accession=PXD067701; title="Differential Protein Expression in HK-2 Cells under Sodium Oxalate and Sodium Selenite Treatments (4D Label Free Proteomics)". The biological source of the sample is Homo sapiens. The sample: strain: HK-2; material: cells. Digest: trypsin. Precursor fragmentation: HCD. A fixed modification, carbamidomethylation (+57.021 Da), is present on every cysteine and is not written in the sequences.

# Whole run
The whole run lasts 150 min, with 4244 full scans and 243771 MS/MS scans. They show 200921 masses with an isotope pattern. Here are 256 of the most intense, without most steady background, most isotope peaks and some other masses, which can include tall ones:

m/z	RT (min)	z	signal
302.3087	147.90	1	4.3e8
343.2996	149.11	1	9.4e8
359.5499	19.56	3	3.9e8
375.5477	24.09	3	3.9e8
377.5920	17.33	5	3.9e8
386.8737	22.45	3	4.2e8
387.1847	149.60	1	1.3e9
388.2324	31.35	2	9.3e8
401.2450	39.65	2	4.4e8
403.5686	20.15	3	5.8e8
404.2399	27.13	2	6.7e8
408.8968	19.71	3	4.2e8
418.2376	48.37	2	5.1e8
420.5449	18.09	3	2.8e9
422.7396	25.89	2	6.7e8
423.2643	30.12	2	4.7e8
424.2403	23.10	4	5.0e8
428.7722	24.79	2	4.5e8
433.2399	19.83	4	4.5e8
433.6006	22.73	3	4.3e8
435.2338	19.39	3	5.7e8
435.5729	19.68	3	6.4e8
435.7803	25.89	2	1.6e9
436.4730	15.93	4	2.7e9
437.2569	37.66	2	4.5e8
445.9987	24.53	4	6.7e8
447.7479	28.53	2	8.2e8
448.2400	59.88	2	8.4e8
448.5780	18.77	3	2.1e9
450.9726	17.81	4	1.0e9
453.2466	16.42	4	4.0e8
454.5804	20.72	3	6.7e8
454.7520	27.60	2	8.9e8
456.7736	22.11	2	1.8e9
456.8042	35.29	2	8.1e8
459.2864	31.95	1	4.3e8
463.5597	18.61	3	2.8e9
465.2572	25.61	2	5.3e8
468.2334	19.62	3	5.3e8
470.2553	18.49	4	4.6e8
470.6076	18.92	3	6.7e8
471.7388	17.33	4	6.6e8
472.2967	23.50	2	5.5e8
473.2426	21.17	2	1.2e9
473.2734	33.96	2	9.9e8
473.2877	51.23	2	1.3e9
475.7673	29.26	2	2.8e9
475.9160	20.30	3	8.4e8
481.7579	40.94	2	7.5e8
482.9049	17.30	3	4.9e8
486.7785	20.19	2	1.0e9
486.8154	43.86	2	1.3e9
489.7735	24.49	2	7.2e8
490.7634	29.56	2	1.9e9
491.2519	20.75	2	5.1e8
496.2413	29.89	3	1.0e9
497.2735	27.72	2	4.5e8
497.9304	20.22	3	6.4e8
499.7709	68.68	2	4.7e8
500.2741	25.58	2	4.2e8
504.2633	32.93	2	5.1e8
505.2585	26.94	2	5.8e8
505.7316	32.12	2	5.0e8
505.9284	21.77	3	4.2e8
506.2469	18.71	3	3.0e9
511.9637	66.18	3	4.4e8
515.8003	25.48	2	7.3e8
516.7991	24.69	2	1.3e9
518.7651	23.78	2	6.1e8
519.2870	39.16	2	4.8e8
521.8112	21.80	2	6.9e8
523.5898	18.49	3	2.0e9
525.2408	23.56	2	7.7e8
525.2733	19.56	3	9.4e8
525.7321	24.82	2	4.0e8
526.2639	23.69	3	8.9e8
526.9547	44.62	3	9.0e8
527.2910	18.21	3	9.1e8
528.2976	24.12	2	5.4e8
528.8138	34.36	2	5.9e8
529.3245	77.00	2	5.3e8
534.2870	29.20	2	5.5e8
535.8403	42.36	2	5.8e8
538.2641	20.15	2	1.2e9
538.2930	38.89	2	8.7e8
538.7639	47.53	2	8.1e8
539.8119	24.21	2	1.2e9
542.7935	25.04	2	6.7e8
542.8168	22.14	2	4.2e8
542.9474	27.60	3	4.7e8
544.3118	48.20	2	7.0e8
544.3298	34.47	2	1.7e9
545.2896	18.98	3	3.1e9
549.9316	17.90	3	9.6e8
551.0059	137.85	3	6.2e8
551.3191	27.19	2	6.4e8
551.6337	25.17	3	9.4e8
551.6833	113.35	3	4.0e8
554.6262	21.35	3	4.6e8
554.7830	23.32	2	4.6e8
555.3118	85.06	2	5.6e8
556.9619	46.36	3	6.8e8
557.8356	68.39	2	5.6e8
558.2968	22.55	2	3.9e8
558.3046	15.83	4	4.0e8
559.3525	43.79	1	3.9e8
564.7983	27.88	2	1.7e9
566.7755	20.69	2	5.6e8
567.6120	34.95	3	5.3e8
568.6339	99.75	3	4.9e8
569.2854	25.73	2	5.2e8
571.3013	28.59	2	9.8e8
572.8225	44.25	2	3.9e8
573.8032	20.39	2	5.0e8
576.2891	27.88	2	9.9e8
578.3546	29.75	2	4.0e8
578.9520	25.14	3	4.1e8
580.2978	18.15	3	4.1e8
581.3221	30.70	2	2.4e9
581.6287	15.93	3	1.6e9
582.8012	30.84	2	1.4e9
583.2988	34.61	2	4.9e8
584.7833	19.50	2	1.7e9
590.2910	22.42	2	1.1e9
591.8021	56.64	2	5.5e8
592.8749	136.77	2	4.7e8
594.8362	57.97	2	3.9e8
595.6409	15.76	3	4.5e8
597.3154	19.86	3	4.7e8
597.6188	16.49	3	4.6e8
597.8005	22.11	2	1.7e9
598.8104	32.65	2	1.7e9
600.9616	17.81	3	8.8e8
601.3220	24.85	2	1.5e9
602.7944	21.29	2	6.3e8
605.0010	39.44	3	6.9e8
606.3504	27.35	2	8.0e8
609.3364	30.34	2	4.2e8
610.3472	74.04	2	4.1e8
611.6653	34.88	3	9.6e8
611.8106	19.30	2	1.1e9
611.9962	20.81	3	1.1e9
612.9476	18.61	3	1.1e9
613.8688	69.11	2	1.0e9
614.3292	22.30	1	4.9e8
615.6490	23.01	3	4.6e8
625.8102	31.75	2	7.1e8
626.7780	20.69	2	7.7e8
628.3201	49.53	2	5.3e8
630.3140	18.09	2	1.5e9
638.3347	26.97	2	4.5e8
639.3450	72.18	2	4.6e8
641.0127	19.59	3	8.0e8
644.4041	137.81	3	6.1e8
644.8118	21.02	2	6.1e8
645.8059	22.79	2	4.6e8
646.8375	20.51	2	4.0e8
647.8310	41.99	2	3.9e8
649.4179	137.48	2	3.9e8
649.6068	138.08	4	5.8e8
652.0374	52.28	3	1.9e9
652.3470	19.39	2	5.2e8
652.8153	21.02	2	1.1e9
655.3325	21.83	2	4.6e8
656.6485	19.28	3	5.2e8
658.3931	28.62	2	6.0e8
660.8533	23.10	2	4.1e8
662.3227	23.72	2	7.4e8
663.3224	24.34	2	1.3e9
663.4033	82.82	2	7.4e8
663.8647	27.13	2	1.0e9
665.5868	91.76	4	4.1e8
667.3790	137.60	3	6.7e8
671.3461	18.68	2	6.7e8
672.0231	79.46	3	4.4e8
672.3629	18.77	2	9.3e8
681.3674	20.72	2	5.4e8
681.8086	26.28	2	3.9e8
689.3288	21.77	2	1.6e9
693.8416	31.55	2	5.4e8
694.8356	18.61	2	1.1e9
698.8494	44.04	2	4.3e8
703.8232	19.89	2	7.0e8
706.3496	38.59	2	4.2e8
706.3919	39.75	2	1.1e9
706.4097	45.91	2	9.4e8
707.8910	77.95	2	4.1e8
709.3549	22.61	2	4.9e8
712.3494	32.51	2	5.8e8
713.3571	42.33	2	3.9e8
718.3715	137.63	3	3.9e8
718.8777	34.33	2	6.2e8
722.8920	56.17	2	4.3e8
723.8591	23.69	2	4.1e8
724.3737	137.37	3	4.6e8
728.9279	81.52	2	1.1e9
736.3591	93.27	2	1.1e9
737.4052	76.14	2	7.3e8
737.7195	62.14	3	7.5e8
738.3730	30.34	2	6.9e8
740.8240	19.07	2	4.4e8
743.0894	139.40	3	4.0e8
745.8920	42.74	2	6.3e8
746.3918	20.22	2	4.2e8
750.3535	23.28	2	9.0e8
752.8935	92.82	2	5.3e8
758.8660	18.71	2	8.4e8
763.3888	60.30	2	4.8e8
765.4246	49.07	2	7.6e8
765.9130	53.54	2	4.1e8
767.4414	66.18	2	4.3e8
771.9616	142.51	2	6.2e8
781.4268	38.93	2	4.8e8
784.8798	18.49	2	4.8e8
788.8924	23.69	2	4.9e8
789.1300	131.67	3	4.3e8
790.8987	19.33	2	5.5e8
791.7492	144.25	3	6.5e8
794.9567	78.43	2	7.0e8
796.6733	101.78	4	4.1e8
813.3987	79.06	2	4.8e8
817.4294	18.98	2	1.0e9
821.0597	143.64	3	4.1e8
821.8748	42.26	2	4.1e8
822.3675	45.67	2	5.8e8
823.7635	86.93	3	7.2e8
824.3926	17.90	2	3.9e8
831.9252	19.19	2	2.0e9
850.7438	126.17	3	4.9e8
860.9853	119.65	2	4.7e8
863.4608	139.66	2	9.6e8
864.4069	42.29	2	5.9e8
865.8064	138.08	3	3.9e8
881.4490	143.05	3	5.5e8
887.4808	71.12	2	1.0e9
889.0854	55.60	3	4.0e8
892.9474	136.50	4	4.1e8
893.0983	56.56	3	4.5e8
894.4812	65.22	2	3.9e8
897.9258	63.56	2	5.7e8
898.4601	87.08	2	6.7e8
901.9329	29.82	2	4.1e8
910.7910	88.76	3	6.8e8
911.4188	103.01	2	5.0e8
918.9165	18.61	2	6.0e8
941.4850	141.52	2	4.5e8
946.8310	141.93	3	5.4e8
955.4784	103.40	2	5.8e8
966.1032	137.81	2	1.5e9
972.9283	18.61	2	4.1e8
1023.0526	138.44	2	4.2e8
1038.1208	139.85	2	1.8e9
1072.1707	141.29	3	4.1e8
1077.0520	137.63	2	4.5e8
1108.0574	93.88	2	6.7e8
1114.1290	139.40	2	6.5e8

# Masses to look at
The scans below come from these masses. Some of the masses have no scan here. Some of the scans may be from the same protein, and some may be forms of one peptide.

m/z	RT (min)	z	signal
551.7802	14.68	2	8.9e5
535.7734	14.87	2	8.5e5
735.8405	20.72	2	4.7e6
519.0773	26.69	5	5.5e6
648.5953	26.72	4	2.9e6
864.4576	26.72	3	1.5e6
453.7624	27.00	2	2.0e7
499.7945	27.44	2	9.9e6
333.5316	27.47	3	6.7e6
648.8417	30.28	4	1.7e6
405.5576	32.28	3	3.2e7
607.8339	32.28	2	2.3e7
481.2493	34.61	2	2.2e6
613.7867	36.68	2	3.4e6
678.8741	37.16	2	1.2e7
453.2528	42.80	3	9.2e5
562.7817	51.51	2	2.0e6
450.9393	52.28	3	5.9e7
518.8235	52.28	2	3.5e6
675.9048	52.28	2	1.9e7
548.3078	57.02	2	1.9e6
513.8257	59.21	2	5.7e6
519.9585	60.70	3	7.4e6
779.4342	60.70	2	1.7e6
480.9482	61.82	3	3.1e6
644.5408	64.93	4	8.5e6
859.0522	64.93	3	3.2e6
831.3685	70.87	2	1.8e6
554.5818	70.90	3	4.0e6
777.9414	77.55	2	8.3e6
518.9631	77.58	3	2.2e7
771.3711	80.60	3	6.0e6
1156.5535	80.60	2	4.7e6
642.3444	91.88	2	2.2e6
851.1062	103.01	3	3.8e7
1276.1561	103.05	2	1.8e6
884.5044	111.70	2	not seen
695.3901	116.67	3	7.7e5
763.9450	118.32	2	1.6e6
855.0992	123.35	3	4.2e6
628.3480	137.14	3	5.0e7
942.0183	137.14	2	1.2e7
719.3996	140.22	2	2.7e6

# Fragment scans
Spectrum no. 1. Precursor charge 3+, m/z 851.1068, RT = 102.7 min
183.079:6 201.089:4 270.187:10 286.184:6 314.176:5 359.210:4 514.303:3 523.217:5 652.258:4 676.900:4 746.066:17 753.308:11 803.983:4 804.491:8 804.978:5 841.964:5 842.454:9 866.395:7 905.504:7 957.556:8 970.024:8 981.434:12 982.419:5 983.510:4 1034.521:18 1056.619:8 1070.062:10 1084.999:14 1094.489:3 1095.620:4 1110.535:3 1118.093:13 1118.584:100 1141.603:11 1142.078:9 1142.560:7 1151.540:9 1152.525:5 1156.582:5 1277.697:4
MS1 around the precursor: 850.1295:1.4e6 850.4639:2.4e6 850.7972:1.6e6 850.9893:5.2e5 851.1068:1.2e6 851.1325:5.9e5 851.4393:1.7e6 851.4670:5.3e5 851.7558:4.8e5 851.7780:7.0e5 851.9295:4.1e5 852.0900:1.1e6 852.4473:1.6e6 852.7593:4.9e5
Ranked matches:
1) GVILTSDRPGVFSAGLDLTEMCGR (highly likely, 90%)
Source protein: Enoyl-CoA delta isomerase 1, mitochondrial (ECI1, P42126)
Fragment assignments: b3 270.187 | y4 523.217 | y5 652.258 | y6 753.308 | y7 866.395 | y8 981.434 | y20²⁺ 1084.999 | y9 1094.489 | b11 1095.620 | y10 1151.540

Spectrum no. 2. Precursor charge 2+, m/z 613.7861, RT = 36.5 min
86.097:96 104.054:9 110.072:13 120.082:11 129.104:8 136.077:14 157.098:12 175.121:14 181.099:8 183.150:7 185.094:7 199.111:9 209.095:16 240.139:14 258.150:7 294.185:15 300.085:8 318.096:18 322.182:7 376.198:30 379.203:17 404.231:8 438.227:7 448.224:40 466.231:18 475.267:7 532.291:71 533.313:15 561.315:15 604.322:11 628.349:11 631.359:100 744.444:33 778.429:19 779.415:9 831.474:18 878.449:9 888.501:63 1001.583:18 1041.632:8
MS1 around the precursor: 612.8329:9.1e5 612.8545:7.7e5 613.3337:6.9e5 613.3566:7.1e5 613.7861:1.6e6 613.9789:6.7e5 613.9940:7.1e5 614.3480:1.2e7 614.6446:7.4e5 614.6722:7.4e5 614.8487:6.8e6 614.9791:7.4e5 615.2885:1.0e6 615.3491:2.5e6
Ranked matches:
1) DSDMFSQAGLR (more likely than not, 65%)
Source protein: Leucine-rich PPR motif-containing protein, mitochondrial (LRPPRC, P42704), if the peptide is right
Fragment assignments: imm L/I 86.097 | imm M 104.054 | imm F 120.082 | y1 175.121 | b3-H2O 300.085 | b3 318.096 | y6 631.359 | y7 778.429

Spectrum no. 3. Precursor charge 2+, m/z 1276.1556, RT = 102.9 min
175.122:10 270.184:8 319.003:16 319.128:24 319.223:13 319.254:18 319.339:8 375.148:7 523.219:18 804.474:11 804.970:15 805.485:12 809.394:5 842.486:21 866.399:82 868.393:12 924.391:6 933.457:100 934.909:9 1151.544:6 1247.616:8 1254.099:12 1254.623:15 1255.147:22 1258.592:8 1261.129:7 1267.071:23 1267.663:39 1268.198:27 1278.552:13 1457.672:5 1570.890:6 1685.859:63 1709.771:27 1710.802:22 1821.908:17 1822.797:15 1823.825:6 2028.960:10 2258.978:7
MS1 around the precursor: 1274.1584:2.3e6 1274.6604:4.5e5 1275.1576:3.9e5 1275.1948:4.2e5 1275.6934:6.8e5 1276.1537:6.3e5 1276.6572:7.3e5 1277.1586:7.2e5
The same neutral mass as scan 1, in a different charge state and at about the same time. Shared peaks include that scan's b3, y4 and y7.
Ranked matches:
1) GVILTSDRPGVFSAGLDLTEMCGR (highly likely, 90%)
Source protein: Enoyl-CoA delta isomerase 1, mitochondrial (ECI1, P42126)
Fragment assignments: y1 175.122 | b3 270.184 | y3-NH3 375.148 | y4 523.219 | b8 842.486 | y7 866.399 | y17²⁺ 933.457 | b22-H2O²⁺ 1151.544 | y23²⁺ 1247.616 | precursor-NH3²⁺ 1267.663 | b16 1570.890 | b17 1685.859 | y16 1709.771

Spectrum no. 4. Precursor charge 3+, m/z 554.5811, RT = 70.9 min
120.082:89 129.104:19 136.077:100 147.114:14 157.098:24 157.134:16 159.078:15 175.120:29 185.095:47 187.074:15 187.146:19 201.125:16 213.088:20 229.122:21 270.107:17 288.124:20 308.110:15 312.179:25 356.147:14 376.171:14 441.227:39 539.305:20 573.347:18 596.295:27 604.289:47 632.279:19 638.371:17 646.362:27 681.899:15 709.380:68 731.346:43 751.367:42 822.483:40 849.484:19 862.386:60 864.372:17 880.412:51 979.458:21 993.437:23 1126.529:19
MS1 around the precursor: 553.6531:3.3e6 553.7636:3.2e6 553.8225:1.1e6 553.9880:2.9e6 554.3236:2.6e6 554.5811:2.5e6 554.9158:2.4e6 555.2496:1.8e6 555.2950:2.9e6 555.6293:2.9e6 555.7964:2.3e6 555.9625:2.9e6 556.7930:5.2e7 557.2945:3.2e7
Ranked matches:
1) DPYCFVEFYEHR (almost certain, 99%)
Source protein: Nucleolysin TIAR (TIAL1, Q01085)
Fragment assignments: imm F 120.082 | imm Y 136.077 | y1 175.120 | a2 185.095 | int VE-CO 201.125 | b2 213.088 | int VE 229.122 | int CF 308.110 | y2 312.179 | y3 441.227 | y4 604.289 | y5 751.367 | y6-H2O 862.386 | y6 880.412 | y7 979.458 | y8 1126.529

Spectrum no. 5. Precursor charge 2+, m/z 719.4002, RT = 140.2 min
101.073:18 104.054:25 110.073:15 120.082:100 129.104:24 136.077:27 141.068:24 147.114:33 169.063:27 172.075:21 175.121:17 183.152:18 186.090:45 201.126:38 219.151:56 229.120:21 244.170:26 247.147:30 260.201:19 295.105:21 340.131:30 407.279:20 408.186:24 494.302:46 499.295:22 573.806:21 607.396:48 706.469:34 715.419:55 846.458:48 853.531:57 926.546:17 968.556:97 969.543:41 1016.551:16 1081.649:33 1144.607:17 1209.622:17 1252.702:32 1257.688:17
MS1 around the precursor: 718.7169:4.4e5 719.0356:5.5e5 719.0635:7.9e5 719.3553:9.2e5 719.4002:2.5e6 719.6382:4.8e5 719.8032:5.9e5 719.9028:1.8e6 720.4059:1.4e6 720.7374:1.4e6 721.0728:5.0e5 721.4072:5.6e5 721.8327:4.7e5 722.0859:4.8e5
Ranked matches:
1) ANGNLDFVLSFLK (almost certain, 99%)
Source protein: Leucine-rich PPR motif-containing protein, mitochondrial (LRPPRC, P42704)
Fragment assignments: imm F 120.082 | y1-H2O 129.104 | y1 147.114 | b2-NH3 169.063 | int NG 172.075 | b2 186.090 | int LS 201.126 | int FV-CO 219.151 | int LD 229.120 | int FV 247.147 | y2 260.201 | b4-NH3 340.131 | y4 494.302 | y5 607.396 | y6 706.469 | y7 853.531 | y8 968.556 | y9 1081.649 | y11 1252.702

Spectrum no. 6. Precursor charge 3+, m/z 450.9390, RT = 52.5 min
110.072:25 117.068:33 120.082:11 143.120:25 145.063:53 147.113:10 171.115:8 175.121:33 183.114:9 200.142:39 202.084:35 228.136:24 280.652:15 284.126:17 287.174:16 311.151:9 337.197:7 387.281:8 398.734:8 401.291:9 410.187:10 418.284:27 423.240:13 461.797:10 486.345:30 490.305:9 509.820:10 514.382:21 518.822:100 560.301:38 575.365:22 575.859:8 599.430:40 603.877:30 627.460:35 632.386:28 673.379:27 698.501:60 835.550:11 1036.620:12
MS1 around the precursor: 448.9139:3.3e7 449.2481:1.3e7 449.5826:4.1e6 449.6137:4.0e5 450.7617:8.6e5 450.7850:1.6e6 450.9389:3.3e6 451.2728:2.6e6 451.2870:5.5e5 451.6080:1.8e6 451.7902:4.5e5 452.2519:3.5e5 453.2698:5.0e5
Ranked matches:
1) SGGLGGSHALLLLR (almost certain, 99%)
Source protein: Leucine-rich PPR motif-containing protein, mitochondrial (LRPPRC, P42704)
Fragment assignments: imm H 110.072 | a2 117.068 | int GL-CO 143.120 | b2 145.063 | int GL 171.115 | y1 175.121 | b3 202.084 | int GGL 228.136 | y3 401.291 | y7²⁺ 418.284 | y8²⁺ 461.797 | y10-H2O²⁺ 509.820 | y4 514.382 | y10²⁺ 518.822 | y11²⁺ 575.365 | y12²⁺ 603.877 | y5 627.460 | y13²⁺ 632.386 | y6 698.501

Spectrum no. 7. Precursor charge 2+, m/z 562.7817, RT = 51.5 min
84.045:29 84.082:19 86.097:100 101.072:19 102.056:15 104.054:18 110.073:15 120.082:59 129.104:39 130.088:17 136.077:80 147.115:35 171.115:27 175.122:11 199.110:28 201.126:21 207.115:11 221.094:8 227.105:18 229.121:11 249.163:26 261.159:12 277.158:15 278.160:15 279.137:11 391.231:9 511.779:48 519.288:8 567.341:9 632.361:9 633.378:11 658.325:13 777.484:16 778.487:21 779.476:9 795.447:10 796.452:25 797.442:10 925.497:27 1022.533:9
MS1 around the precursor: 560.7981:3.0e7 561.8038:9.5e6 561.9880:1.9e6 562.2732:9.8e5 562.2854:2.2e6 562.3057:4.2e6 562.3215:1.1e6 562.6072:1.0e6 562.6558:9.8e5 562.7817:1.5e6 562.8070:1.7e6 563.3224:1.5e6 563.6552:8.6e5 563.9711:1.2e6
Ranked matches:
1) YGFVSFYNK (more likely than not, 70%)
Source protein: Nucleolysin TIAR (TIAL1, Q01085), if the peptide is right
Fragment assignments: imm K-NH3 84.082 | imm F 120.082 | y1-H2O 129.104 | y1-NH3 130.088 | imm Y 136.077 | y1 147.115 | b2 221.094 | y2 261.159 | y5 658.325

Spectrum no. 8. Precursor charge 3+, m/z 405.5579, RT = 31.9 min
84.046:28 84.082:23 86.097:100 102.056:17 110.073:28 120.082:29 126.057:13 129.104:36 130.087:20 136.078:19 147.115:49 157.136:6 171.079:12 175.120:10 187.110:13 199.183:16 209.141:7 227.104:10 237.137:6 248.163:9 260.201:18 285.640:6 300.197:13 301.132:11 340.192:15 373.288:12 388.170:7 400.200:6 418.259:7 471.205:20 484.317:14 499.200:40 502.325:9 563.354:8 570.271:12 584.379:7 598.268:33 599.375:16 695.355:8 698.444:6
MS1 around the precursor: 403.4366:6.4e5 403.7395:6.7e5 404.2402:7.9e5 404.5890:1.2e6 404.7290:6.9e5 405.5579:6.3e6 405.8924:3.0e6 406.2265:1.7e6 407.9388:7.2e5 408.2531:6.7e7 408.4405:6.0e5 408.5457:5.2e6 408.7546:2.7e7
Ranked matches:
1) ESYHVPELIK (almost certain, 99%)
Source protein: Leucine-rich PPR motif-containing protein, mitochondrial (LRPPRC, P42704)
Fragment assignments: imm E-H2O 84.046 | imm K-NH3 84.082 | imm L/I 86.097 | a1 102.056 | imm H 110.073 | y1-H2O 129.104 | y1-NH3 130.087 | imm Y 136.078 | y1 147.115 | int HV-CO 209.141 | int PE 227.104 | int HV 237.137 | y2 260.201 | y5²⁺ 300.197 | int YH 301.132 | int PEL 340.192 | y3 373.288 | int YHV 400.200 | y7²⁺ 418.259 | y4-H2O 484.317 | b4-H2O 499.200 | y4 502.325 | b5-H2O 598.268 | y5 599.375 | y6 698.444

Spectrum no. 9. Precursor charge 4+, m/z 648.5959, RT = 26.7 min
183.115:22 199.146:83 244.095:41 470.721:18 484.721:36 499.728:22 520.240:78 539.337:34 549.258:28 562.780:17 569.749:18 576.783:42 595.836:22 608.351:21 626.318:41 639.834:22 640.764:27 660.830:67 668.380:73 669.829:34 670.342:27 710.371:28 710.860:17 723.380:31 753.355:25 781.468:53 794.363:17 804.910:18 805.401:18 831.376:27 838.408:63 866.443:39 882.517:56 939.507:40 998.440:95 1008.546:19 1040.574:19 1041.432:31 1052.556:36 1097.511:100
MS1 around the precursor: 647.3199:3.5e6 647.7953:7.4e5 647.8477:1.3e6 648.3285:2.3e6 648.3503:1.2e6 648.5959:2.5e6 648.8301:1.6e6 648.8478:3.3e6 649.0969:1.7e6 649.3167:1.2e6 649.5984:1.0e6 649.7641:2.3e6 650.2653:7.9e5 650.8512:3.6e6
Ranked matches:
1) FSTHESAAHAIVSVNGTTIEGHVVK (highly likely, 90%)
Source protein: Nucleolysin TIAR (TIAL1, Q01085)
Fragment assignments: b9²⁺ 484.721 | b10²⁺ 520.240 | y5 539.337 | b11²⁺ 576.783 | b12²⁺ 626.318 | b13-H2O²⁺ 660.830 | y6 668.380 | b13²⁺ 669.829 | y7 781.468 | b8 831.376 | y8 882.517

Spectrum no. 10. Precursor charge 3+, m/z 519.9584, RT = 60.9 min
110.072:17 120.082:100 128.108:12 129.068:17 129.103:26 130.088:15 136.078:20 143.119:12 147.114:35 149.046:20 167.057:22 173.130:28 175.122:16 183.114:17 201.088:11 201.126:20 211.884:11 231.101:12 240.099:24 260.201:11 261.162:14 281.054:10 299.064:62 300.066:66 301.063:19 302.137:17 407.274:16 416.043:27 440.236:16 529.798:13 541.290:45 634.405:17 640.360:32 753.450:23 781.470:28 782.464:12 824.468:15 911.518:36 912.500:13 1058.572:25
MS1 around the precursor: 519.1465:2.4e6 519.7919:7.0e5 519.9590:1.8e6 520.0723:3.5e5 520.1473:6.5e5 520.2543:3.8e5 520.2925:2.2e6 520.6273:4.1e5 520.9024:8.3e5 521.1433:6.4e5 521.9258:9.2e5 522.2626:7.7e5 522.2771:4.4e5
Ranked matches:
1) VTEAVFSALVTGHAR (almost certain, 99%)
Source protein: Leucine-rich PPR motif-containing protein, mitochondrial (LRPPRC, P42704)
Fragment assignments: imm H 110.072 | imm F 120.082 | a2 173.130 | y1 175.122 | b2-H2O 183.114 | int EA 201.088 | b2 201.126 | int TE 231.101 | int TEA 302.137 | y4 440.236 | y10²⁺ 529.798 | y5 541.290 | y6 640.360 | y7 753.450 | y8 824.468 | y9 911.518 | y10 1058.572

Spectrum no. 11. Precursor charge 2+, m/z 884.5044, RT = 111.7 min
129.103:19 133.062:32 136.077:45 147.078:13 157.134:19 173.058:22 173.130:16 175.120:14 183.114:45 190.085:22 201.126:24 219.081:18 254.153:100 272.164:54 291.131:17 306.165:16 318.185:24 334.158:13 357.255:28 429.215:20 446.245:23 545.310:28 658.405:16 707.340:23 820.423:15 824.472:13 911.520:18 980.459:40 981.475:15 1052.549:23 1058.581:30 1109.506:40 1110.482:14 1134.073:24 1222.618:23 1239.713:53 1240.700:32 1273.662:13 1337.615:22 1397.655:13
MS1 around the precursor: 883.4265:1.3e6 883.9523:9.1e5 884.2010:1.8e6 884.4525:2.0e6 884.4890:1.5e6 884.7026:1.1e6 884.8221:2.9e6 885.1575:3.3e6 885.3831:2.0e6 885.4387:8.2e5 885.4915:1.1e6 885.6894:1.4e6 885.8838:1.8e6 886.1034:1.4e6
Compared with scan 10, the neutral mass is about 210.14 Da heavier. Recurring here: that scan's y1, y8, y9 and y10.
Ranked matches:
1) LPVTEAVFSALVTGHAR (more likely than not, 65%)
Source protein: Leucine-rich PPR motif-containing protein, mitochondrial (LRPPRC, P42704), if the peptide is right
Fragment assignments: y1 175.120 | y8 824.472 | y9 911.520 | y10 1058.581

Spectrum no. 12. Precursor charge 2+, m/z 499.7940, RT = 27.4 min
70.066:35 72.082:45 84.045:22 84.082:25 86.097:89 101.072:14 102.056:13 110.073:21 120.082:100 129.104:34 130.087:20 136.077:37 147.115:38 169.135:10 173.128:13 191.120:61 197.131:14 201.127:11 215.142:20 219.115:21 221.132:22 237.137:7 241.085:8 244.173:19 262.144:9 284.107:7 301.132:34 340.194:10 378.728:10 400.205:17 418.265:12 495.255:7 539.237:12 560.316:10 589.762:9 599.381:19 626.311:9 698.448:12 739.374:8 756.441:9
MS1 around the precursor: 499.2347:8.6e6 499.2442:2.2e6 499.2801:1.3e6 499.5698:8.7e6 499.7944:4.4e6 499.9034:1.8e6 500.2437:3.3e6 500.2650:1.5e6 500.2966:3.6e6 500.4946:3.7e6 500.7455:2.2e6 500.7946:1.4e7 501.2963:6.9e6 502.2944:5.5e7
Against scan 8, the neutral mass is about 216.08 Da lighter. Shared peaks include that scan's y1, y5, y6 and y7²⁺.
Ranked matches:
1) YHVPELIK (highly likely, 95%)
Source protein: Leucine-rich PPR motif-containing protein, mitochondrial (LRPPRC, P42704)
Fragment assignments: imm P 70.066 | imm V 72.082 | imm E-H2O 84.045 | imm K-NH3 84.082 | imm L/I 86.097 | imm E 102.056 | imm H 110.073 | y1-H2O 129.104 | y1-NH3 130.087 | imm Y 136.077 | y1 147.115 | int VP-CO 169.135 | int VP 197.131 | int HV 237.137 | b2 301.132 | b3 400.205 | y7²⁺ 418.265 | y5 599.381 | b5 626.311 | y6 698.448 | b6 739.374

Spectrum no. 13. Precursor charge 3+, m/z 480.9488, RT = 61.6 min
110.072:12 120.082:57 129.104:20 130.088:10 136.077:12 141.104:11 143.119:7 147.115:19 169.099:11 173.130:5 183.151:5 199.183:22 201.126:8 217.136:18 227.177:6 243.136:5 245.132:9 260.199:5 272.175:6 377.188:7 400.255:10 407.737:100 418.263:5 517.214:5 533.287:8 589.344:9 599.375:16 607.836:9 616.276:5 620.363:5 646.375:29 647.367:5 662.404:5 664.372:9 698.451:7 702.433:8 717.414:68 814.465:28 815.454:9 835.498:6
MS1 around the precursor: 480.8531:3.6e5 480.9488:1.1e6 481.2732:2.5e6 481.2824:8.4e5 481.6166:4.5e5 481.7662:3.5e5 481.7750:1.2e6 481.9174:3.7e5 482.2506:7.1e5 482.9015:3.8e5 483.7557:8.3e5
Relative to scan 8, this peptide measures about 226.17 Da heavier. Shared peaks include scan 8's y1, y2, y5, y6 and y7²⁺.
Ranked matches:
1) LLESYHVPELIK (almost certain, 99%)
Source protein: Leucine-rich PPR motif-containing protein, mitochondrial (LRPPRC, P42704)
Fragment assignments: imm H 110.072 | y1-H2O 129.104 | y1-NH3 130.088 | imm Y 136.077 | y1 147.115 | a2 199.183 | b2 227.177 | y2 260.199 | y7²⁺ 418.263 | y5 599.375 | y10²⁺ 607.836 | y11²⁺ 664.372 | y6 698.451 | y7 835.498

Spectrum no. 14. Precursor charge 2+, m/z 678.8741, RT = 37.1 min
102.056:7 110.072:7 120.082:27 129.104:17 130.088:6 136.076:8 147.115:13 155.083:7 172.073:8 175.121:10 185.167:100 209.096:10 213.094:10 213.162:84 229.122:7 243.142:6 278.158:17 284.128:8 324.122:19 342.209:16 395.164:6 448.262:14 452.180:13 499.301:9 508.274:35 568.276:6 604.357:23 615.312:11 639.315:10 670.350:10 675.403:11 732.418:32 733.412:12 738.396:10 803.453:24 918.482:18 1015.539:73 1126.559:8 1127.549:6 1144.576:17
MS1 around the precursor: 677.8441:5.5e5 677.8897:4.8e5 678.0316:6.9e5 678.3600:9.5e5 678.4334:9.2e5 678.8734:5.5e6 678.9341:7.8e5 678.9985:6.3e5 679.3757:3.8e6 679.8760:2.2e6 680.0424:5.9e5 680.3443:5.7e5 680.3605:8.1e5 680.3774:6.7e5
Ranked matches:
1) LVEPDAGAGVAVMK (almost certain, 99%)
Source protein: Enoyl-CoA delta isomerase 1, mitochondrial (ECI1, P42126)
Fragment assignments: imm E 102.056 | y1-H2O 129.104 | y1-NH3 130.088 | y1 147.115 | a2 185.167 | b2 213.162 | int VE 229.122 | y2 278.158 | int PDA 284.128 | b3 342.209 | y4 448.262 | y11²⁺ 508.274 | y6 604.357 | precursor-NH3²⁺ 670.350 | y7 675.403 | y8 732.418 | y9 803.453 | y10 918.482 | y11 1015.539 | y12-H2O 1126.559 | y12-NH3 1127.549 | y12 1144.576

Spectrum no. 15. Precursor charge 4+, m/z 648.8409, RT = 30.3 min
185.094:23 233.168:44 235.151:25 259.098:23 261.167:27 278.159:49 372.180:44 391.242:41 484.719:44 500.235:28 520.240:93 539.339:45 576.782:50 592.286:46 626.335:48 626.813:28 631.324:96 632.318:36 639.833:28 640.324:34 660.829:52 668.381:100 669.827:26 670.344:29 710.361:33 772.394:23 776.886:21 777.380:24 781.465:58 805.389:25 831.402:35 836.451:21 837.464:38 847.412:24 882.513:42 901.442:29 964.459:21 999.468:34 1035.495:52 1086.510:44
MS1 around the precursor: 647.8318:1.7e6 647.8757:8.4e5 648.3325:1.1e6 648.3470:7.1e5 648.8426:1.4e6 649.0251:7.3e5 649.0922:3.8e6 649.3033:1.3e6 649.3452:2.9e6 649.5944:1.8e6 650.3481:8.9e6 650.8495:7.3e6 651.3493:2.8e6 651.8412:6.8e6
Against scan 9, this peptide measures about 0.98 Da heavier. Shared peaks include scan 9's b9²⁺, b10²⁺, b11²⁺, b13²⁺, y5, y6, y7 and y8.
Ranked matches:
1) FSTHESAAHAIVSVN[Deamidated]GTTIEGHVVK (more likely than not, 80%)
Source protein: Nucleolysin TIAR (TIAL1, Q01085), if the peptide is right
Fragment assignments: y7²⁺ 391.242 | b9²⁺ 484.719 | b10²⁺ 520.240 | y5 539.339 | b11²⁺ 576.782 | b13-H2O²⁺ 660.829 | y6 668.381 | b13²⁺ 669.827 | b14-H2O²⁺ 710.361 | b15²⁺ 776.886 | y7 781.465 | b16²⁺ 805.389 | b17-NH3²⁺ 847.412 | y8 882.513

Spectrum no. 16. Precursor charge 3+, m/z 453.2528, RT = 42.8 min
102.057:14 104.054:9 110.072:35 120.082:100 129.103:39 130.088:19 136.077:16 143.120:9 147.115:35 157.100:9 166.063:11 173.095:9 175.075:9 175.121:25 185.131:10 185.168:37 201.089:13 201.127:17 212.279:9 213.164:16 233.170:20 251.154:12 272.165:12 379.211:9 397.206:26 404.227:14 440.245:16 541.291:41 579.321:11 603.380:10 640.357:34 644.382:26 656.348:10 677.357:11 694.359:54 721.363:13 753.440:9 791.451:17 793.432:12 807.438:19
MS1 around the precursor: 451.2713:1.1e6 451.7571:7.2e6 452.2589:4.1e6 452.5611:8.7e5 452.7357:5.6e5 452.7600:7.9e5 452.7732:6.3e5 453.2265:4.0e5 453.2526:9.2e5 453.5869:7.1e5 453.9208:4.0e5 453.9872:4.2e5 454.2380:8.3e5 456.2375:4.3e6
Compared with scan 10, the neutral mass is about 200.12 Da lighter. Shared peaks include scan 10's y1, y4, y5, y6 and y7.
Ranked matches:
1) EAVFSALVTGHAR (almost certain, 99%)
Source protein: Leucine-rich PPR motif-containing protein, mitochondrial (LRPPRC, P42704)
Fragment assignments: a1 102.057 | imm H 110.072 | imm F 120.082 | a2 173.095 | y1 175.121 | int AL 185.131 | b2 201.089 | int VT 201.127 | a3 272.165 | y8-NH3²⁺ 404.227 | y4 440.245 | y5 541.291 | y11²⁺ 579.321 | y6 640.357 | y7 753.440

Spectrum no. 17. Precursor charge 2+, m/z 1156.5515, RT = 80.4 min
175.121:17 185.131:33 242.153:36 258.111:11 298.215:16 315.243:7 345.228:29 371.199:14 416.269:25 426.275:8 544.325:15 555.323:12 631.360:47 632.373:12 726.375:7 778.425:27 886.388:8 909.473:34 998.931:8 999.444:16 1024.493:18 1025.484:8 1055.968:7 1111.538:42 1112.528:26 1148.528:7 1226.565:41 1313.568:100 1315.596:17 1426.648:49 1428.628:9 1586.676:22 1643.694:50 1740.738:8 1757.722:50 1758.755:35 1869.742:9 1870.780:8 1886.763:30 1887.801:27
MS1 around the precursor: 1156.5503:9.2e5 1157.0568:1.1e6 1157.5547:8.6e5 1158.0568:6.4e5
Ranked matches:
1) AILQENGCLSDSDMFSQAGLR (almost certain, 99%)
Source protein: Leucine-rich PPR motif-containing protein, mitochondrial (LRPPRC, P42704)
Fragment assignments: y1 175.121 | b2 185.131 | int LQ 242.153 | int QE 258.111 | b3 298.215 | y3 345.228 | int LQE 371.199 | y4 416.269 | b4 426.275 | y5 544.325 | b5 555.323 | y6 631.360 | b7 726.375 | y7 778.425 | y8 909.473 | y18-H2O²⁺ 998.931 | y18-NH3²⁺ 999.444 | y9 1024.493 | y19-NH3²⁺ 1055.968 | y10 1111.538 | y20-NH3²⁺ 1112.528 | y11 1226.565 | y12 1313.568 | y13 1426.648 | y14 1586.676 | y15 1643.694 | y16-NH3 1740.738 | y17-NH3 1869.742

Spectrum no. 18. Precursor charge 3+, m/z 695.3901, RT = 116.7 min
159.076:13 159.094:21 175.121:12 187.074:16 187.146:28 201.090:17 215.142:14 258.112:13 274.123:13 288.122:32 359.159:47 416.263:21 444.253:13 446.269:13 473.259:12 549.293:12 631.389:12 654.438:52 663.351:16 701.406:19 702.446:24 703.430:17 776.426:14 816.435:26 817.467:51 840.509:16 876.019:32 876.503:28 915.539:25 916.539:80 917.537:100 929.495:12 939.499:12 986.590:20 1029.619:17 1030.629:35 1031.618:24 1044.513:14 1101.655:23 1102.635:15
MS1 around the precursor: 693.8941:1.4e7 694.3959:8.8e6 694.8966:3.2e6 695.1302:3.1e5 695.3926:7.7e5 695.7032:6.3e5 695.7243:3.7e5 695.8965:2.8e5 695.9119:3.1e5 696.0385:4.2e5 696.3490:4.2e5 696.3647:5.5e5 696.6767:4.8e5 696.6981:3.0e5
Ranked matches:
1) EGFPIRPHYFWPLLVGR (about even, 50%)
Source protein: Leucine-rich PPR motif-containing protein, mitochondrial (LRPPRC, P42704), if the peptide is right
Fragment assignments: a2 159.076 | imm W 159.094 | y1 175.121 | b2 187.074 | y6 654.438 | y7 840.509

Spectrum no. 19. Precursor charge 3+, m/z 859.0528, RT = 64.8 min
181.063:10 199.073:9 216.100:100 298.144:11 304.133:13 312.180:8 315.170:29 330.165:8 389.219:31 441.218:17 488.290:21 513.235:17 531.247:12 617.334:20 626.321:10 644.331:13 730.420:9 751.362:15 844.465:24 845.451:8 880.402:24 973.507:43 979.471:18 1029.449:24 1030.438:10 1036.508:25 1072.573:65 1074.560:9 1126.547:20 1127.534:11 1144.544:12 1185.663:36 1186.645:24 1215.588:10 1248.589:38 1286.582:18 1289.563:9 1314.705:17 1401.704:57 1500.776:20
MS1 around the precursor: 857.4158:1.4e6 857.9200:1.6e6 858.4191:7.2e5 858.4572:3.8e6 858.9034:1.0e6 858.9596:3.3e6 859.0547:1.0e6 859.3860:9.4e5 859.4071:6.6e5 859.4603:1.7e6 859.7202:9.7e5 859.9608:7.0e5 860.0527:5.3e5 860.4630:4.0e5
Relative to scan 4, the neutral mass is about 913.42 Da heavier. The peaks in common include that scan's y2, y3, y5, y6, y7 and y8.
Ranked matches:
1) MITEHTSNDPYCFVEFYEHR (highly likely, 90%)
Source protein: Nucleolysin TIAR (TIAL1, Q01085)
Fragment assignments: y2 312.180 | y3 441.218 | y5 751.362 | y6 880.402 | y7 979.471 | b9 1029.449 | y8 1126.547 | y9 1286.582 | b11 1289.563

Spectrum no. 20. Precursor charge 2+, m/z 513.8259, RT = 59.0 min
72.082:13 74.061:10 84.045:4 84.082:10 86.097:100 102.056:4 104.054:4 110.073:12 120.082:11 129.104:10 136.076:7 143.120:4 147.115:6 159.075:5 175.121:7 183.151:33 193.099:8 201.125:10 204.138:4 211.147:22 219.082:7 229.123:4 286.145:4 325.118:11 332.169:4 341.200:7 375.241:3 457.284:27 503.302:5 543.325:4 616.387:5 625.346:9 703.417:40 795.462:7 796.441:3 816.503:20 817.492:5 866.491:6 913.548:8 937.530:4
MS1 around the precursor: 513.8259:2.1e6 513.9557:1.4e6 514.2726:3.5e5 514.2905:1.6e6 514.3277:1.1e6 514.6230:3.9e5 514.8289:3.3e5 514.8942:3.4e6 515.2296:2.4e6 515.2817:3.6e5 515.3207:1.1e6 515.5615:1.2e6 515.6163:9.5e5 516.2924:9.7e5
Ranked matches:
1) LPISLQSIR (almost certain, 99%)
Source protein: Leucine-rich PPR motif-containing protein, mitochondrial (LRPPRC, P42704)
Fragment assignments: imm Q-NH3 84.045 | imm L/I 86.097 | y1 175.121 | a2 183.151 | int IS 201.125 | b2 211.147 | y3 375.241 | y8²⁺ 457.284 | y4 503.302 | y5 616.387 | y6 703.417 | y7 816.503 | y8 913.548

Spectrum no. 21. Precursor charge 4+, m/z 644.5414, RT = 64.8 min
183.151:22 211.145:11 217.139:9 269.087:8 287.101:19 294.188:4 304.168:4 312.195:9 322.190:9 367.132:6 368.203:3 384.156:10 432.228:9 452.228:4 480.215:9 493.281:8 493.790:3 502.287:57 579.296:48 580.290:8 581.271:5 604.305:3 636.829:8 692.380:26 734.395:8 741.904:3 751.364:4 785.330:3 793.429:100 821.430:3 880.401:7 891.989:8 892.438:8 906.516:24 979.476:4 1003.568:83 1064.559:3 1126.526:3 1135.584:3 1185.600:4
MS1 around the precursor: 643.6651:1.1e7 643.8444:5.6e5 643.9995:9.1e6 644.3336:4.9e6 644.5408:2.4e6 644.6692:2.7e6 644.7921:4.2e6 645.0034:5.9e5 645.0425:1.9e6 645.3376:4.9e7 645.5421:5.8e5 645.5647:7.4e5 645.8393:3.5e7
Same neutral mass as scan 19, at another charge and at about the same time. Recurring here: scan 19's y5, y6, y7 and y8.
Ranked matches:
1) MITEHTSNDPYCFVEFYEHR (about even, 60%)
Source protein: Nucleolysin TIAR (TIAL1, Q01085), if the peptide is right
Fragment assignments: a2 217.139 | y5 751.364 | y6 880.401 | y7 979.476 | y8 1126.526

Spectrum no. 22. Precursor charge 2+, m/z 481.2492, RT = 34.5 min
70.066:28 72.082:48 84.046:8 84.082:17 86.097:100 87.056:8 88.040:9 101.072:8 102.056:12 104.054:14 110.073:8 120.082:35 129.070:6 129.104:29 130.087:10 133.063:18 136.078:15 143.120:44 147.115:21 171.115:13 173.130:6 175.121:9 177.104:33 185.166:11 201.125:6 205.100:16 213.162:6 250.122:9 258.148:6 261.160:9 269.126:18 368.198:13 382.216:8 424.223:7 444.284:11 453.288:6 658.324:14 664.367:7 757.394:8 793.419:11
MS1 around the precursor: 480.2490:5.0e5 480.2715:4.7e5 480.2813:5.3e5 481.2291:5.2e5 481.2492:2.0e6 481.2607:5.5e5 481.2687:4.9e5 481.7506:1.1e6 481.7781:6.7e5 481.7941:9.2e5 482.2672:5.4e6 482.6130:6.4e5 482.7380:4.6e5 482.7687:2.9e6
Ranked matches:
1) GFVSFYNK (almost certain, 99%)
Source protein: Nucleolysin TIAR (TIAL1, Q01085)
Fragment assignments: imm V 72.082 | imm K-NH3 84.082 | imm N 87.056 | imm F 120.082 | y1-H2O 129.104 | y1-NH3 130.087 | imm Y 136.078 | y1 147.115 | a2 177.104 | b2 205.100 | y2 261.160 | y3 424.223 | y5 658.324 | y6 757.394

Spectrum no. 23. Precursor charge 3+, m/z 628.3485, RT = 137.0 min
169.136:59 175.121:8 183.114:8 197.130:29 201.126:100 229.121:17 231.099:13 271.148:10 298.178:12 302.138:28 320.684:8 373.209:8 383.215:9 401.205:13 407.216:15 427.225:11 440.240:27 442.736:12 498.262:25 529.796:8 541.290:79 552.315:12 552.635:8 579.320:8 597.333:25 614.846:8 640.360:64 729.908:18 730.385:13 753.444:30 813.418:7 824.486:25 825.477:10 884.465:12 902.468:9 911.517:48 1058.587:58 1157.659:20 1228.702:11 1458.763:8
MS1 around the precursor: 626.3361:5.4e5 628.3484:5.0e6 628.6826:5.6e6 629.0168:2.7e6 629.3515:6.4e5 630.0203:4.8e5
Compared with scan 10, this peptide measures about 325.17 Da heavier. Recurring here: that scan's y4, y5, y6, y7, y8, y9, y10 and y10²⁺.
Ranked matches:
1) DLPVTEAVFSALVTGHAR (almost certain, 99%)
Source protein: Leucine-rich PPR motif-containing protein, mitochondrial (LRPPRC, P42704)
Fragment assignments: int PV-CO 169.136 | y1 175.121 | int PV 197.130 | a2 201.126 | b2 229.121 | int TE 231.099 | y5²⁺ 271.148 | a3 298.178 | int TEA 302.138 | y6²⁺ 320.684 | y3 383.215 | int VTEA 401.205 | int PVTE 427.225 | y4 440.240 | int PVTEA 498.262 | y10²⁺ 529.796 | y5 541.290 | int PVTEAV 597.333 | y12²⁺ 614.846 | y6 640.360 | y7 753.444 | y8 824.486 | y9 911.517 | y10 1058.587 | y11 1157.659 | y12 1228.702

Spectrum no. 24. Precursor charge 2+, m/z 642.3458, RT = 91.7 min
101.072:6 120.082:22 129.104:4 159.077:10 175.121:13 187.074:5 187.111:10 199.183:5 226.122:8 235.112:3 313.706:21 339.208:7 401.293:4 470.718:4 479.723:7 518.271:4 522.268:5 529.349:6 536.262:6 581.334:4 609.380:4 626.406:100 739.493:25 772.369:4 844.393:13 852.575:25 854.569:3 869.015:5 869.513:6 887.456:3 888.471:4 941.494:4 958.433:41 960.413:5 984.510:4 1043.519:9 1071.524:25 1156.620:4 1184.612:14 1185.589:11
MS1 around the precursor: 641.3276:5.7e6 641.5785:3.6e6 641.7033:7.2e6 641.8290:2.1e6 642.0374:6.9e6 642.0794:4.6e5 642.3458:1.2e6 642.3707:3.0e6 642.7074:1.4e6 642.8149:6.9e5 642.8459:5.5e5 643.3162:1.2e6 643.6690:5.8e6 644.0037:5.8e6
Ranked matches:
1) DVQNFVSFISK (about even, 45%)
Source protein: Enoyl-CoA delta isomerase 1, mitochondrial (ECI1, P42126), if the peptide is right
Fragment assignments: imm Q 101.072 | imm F 120.082 | y1-H2O 129.104 | a2 187.111 | y5 581.334 | b7-H2O 772.369 | y8 941.494

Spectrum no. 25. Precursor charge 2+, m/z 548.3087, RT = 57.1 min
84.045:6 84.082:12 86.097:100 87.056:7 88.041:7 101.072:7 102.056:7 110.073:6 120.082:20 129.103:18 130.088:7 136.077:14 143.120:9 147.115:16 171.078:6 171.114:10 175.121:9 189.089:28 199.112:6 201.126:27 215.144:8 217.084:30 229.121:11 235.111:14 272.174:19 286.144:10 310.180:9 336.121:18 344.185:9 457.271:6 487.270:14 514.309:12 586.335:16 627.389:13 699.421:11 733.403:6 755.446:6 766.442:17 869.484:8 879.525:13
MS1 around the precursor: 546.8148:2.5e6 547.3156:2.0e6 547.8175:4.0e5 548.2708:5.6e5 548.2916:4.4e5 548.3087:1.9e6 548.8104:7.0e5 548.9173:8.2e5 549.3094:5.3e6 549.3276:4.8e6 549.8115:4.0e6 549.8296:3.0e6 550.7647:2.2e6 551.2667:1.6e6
Ranked matches:
1) SEITELLYK (almost certain, 98%)
Source protein: Leucine-rich PPR motif-containing protein, mitochondrial (LRPPRC, P42704)
Fragment assignments: imm E-H2O 84.045 | imm K-NH3 84.082 | imm L/I 86.097 | imm E 102.056 | y1-H2O 129.103 | y1-NH3 130.088 | imm Y 136.077 | y1 147.115 | a2 189.089 | b2 217.084 | y2 310.180 | int EIT 344.185 | int ITEL 457.271 | y6 766.442 | y7 879.525

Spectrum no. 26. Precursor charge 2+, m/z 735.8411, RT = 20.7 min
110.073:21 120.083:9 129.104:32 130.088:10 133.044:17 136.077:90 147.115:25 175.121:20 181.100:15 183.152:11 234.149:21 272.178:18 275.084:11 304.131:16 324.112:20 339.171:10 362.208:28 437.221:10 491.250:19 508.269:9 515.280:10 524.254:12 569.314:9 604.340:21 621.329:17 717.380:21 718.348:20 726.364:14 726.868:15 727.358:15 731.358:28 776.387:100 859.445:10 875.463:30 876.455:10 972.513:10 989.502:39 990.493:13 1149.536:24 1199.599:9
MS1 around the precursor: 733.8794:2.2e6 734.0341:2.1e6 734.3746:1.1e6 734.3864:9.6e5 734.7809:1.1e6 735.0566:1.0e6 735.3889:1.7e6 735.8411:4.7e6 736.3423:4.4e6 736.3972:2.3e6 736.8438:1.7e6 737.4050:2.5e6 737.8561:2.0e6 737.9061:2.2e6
Ranked matches:
1) ASYCNVGDIEGASK (almost certain, 99%)
Source protein: Leucine-rich PPR motif-containing protein, mitochondrial (LRPPRC, P42704)
Fragment assignments: y1-H2O 129.104 | y1-NH3 130.088 | imm C(cam) 133.044 | imm Y 136.077 | y1 147.115 | y2 234.149 | int CN 275.084 | b3-H2O 304.131 | y4 362.208 | y5 491.250 | y6 604.340 | y8 776.387 | y9 875.463 | y10 989.502 | y11 1149.536

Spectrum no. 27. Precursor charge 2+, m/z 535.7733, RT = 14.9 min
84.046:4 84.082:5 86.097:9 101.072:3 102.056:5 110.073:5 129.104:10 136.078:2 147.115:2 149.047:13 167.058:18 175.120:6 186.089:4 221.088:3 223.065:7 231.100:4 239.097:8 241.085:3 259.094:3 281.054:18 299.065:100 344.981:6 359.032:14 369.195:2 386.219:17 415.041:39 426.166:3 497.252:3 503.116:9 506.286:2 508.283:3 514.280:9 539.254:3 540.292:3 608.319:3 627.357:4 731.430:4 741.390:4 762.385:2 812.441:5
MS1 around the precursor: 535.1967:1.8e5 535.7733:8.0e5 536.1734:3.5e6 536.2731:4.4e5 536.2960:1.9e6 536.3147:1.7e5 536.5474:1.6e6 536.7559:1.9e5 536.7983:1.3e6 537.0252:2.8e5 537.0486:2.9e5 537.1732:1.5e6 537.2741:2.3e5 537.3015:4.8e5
Ranked matches:
1) EEANIQPNR (almost certain, 99%)
Source protein: Leucine-rich PPR motif-containing protein, mitochondrial (LRPPRC, P42704)
Fragment assignments: imm E-H2O 84.046 | imm L/I 86.097 | imm Q 101.072 | a1 102.056 | y1 175.120 | a2 231.100 | b2-H2O 241.085 | b2 259.094 | y3-NH3 369.195 | y3 386.219 | b4-H2O 426.166 | y4-NH3 497.252 | y4 514.280 | b5-H2O 539.254 | y5 627.357 | y6 741.390 | y7 812.441

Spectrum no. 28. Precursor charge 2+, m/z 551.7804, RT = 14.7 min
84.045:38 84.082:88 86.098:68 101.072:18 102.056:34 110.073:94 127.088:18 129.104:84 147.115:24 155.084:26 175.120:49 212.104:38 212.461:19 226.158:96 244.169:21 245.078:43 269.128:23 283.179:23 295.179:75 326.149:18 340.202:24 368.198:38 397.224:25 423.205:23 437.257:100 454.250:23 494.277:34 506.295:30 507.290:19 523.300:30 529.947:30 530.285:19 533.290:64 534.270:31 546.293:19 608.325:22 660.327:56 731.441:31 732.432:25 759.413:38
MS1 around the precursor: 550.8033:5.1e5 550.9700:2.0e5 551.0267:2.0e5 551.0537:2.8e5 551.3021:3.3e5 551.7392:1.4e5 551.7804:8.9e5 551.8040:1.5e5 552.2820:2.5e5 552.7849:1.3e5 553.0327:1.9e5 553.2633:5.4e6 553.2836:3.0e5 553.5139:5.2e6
Ranked matches:
1) EDVVNQSSPK (highly likely, 90%)
Source protein: Nucleolysin TIAR (TIAL1, Q01085)
Fragment assignments: imm E-H2O 84.045 | imm K-NH3 84.082 | imm Q 101.072 | a1 102.056 | y1-H2O 129.104 | y1 147.115 | y2-H2O 226.158 | y2 244.169 | b2 245.078 | y5 546.293 | y6 660.327 | y7 759.413

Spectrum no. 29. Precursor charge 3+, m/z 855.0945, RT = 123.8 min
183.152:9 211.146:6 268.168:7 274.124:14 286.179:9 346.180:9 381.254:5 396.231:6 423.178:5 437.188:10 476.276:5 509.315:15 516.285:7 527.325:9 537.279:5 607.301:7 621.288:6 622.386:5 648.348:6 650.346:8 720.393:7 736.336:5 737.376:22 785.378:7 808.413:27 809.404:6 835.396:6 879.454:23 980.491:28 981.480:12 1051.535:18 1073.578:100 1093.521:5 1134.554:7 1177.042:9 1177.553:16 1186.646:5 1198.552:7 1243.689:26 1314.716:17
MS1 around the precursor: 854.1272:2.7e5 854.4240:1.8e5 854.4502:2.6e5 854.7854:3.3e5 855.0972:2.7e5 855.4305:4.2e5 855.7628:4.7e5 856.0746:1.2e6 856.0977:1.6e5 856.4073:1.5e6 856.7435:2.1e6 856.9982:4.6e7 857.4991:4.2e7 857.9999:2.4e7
Ranked matches:
1) LPPPMDCPIALHQLMLDCWQK (about even, 60%)
Source protein: Ephrin type-A receptor 4 (EPHA4, P54764), if the peptide is right
Fragment assignments: a2 183.152 | b2 211.146 | y4 621.288 | y8 1093.521 | y19²⁺ 1177.042 | y19²⁺ M+1 1177.553

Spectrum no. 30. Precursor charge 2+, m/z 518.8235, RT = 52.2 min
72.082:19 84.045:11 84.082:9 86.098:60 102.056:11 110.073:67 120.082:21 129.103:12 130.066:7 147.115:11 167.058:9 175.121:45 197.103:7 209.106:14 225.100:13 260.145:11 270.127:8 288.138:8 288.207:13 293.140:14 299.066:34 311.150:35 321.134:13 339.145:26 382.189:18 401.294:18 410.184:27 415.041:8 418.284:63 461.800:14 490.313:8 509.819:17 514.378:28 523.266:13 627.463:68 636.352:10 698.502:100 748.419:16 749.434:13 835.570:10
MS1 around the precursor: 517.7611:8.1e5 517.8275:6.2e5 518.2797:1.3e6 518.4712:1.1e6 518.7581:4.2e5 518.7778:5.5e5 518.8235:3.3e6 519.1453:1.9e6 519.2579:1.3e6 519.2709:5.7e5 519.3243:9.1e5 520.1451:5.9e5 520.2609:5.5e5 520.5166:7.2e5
Relative to scan 6, the neutral mass is about 314.16 Da lighter. The two peak together, so the shorter may have broken off the longer in the ion source. Recurring here: scan 6's y1, y3, y4, y5, y6, y7²⁺ and y8²⁺.
Ranked matches:
1) GGSHALLLLR (almost certain, 99%)
Source protein: Leucine-rich PPR motif-containing protein, mitochondrial (LRPPRC, P42704)
Fragment assignments: imm L/I 86.098 | imm H 110.073 | y1 175.121 | int HA 209.106 | int SH 225.100 | y2 288.207 | a4 311.150 | b4-H2O 321.134 | b4 339.145 | a5 382.189 | y3 401.294 | b5 410.184 | y7²⁺ 418.284 | y8²⁺ 461.800 | y9²⁺ 490.313 | precursor-H2O²⁺ 509.819 | y4 514.378 | b6 523.266 | y5 627.463 | b7 636.352 | y6 698.502 | b8 749.434 | y7 835.570

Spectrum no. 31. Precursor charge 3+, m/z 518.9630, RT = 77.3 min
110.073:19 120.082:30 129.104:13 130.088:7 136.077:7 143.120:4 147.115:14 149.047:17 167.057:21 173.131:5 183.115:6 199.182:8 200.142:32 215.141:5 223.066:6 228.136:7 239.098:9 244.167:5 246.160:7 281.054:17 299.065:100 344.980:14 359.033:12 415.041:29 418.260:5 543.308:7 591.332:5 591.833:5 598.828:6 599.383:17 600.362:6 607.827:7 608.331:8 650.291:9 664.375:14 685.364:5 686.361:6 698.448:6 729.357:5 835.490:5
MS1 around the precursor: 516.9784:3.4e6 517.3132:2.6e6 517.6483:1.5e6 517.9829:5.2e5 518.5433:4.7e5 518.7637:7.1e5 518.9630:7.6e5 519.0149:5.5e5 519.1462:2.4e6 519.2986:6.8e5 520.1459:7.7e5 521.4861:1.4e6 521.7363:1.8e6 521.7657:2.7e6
Compared with scan 13, this peptide measures about 114.04 Da heavier. Shared peaks include scan 13's y1, y5, y6, y7²⁺, y10²⁺ and y11²⁺.
Ranked matches:
1) NLLESYHVPELIK (almost certain, 99%)
Source protein: Leucine-rich PPR motif-containing protein, mitochondrial (LRPPRC, P42704)
Fragment assignments: imm H 110.073 | y1-H2O 129.104 | y1-NH3 130.088 | imm Y 136.077 | y1 147.115 | a2 200.142 | b2 228.136 | y7²⁺ 418.260 | y9²⁺ 543.308 | y10-H2O²⁺ 598.828 | y5 599.383 | y10²⁺ 607.827 | y10²⁺ M+1 608.331 | y11²⁺ 664.375 | y6 698.448

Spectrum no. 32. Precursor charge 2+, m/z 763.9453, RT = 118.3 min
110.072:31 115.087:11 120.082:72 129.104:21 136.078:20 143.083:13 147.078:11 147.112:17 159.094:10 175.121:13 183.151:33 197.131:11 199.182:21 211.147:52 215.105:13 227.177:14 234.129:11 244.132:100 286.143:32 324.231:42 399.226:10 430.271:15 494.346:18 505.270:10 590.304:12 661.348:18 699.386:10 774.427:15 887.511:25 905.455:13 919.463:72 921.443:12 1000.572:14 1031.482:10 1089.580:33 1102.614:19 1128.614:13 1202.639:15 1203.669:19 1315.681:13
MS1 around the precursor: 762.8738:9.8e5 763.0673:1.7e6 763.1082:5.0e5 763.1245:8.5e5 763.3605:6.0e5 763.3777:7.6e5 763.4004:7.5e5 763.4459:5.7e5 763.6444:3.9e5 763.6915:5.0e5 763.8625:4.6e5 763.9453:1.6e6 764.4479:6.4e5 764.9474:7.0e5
Ranked matches:
1) DVALQILLACPVSK (almost certain, 99%)
Source protein: Leucine-rich PPR motif-containing protein, mitochondrial (LRPPRC, P42704)
Fragment assignments: y1-H2O 129.104 | y1 147.112 | b2 215.105 | b3 286.143 | b4 399.226 | y4 430.271 | y5 590.304 | y7 774.427 | y8 887.511

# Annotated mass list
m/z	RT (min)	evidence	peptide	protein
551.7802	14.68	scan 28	EDVVNQSSPK	TIAL1
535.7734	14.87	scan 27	EEANIQPNR	LRPPRC
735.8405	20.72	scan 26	ASYCNVGDIEGASK	LRPPRC
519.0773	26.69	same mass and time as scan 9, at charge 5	FSTHESAAHAIVSVNGTTIEGHVVK	TIAL1
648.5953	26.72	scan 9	FSTHESAAHAIVSVNGTTIEGHVVK	TIAL1
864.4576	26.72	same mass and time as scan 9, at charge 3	FSTHESAAHAIVSVNGTTIEGHVVK	TIAL1
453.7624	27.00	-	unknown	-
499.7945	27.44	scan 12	YHVPELIK	LRPPRC
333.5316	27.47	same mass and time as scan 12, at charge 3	YHVPELIK	LRPPRC
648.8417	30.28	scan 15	FSTHESAAHAIVSVN[Deamidated]GTTIEGHVVK (uncertain)	TIAL1, if the peptide is right
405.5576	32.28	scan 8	ESYHVPELIK	LRPPRC
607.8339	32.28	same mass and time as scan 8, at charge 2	ESYHVPELIK	LRPPRC
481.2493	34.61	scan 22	GFVSFYNK	TIAL1
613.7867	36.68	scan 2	DSDMFSQAGLR (uncertain)	LRPPRC, if the peptide is right
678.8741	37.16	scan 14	LVEPDAGAGVAVMK	ECI1
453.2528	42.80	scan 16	EAVFSALVTGHAR	LRPPRC
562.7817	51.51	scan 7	YGFVSFYNK (uncertain)	TIAL1, if the peptide is right
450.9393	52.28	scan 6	SGGLGGSHALLLLR	LRPPRC
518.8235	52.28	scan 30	GGSHALLLLR	LRPPRC
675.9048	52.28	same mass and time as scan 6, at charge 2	SGGLGGSHALLLLR	LRPPRC
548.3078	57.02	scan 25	SEITELLYK	LRPPRC
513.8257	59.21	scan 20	LPISLQSIR	LRPPRC
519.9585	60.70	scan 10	VTEAVFSALVTGHAR	LRPPRC
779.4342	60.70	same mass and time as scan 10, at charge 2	VTEAVFSALVTGHAR	LRPPRC
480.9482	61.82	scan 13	LLESYHVPELIK	LRPPRC
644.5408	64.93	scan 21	MITEHTSNDPYCFVEFYEHR (uncertain)	TIAL1, if the peptide is right
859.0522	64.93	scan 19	MITEHTSNDPYCFVEFYEHR	TIAL1
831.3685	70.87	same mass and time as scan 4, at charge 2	DPYCFVEFYEHR	TIAL1
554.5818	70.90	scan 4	DPYCFVEFYEHR	TIAL1
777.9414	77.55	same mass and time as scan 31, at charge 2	NLLESYHVPELIK	LRPPRC
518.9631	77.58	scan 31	NLLESYHVPELIK	LRPPRC
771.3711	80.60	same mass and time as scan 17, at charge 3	AILQENGCLSDSDMFSQAGLR	LRPPRC
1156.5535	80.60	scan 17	AILQENGCLSDSDMFSQAGLR	LRPPRC
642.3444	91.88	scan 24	DVQNFVSFISK (only a guess)	ECI1, if the peptide is right
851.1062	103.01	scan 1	GVILTSDRPGVFSAGLDLTEMCGR	ECI1
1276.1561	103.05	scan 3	GVILTSDRPGVFSAGLDLTEMCGR	ECI1
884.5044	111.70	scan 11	LPVTEAVFSALVTGHAR (uncertain)	LRPPRC, if the peptide is right
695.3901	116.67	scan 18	EGFPIRPHYFWPLLVGR (uncertain)	LRPPRC, if the peptide is right
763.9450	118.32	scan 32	DVALQILLACPVSK	LRPPRC
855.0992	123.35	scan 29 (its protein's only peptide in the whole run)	LPPPMDCPIALHQLMLDCWQK (uncertain)	EPHA4, if the peptide is right (rests on one peptide)
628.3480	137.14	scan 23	DLPVTEAVFSALVTGHAR	LRPPRC
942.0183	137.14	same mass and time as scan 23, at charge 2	DLPVTEAVFSALVTGHAR	LRPPRC
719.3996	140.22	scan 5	ANGNLDFVLSFLK	LRPPRC

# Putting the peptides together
- Scans 1, 3 and 14: 2 peptides of Enoyl-CoA delta isomerase 1, mitochondrial (ECI1, P42126). These scans cover residues 48-61 and 93-116 of its 302 residues. Scan 24 may belong here too.
- Scans 4, 9, 19, 22 and 28: 5 peptides of Nucleolysin TIAR (TIAL1, Q01085). These scans cover residues 40-59, 141-148, 194-203 and 247-271 of its 375 residues. Scans 7, 15 and 21 may belong here too.
- Scans 5, 6, 8, 10, 12, 13, 16, 17, 20, 23, 25, 26, 27, 30, 31 and 32: 16 peptides of Leucine-rich PPR motif-containing protein, mitochondrial (LRPPRC, P42704). These scans cover residues 115-128, 189-197, 205-218, 227-244, 352-365, 493-513, 517-529, 533-541, 558-566 and 628-640 of its 1394 residues. Scans 2, 11 and 18 may belong here too.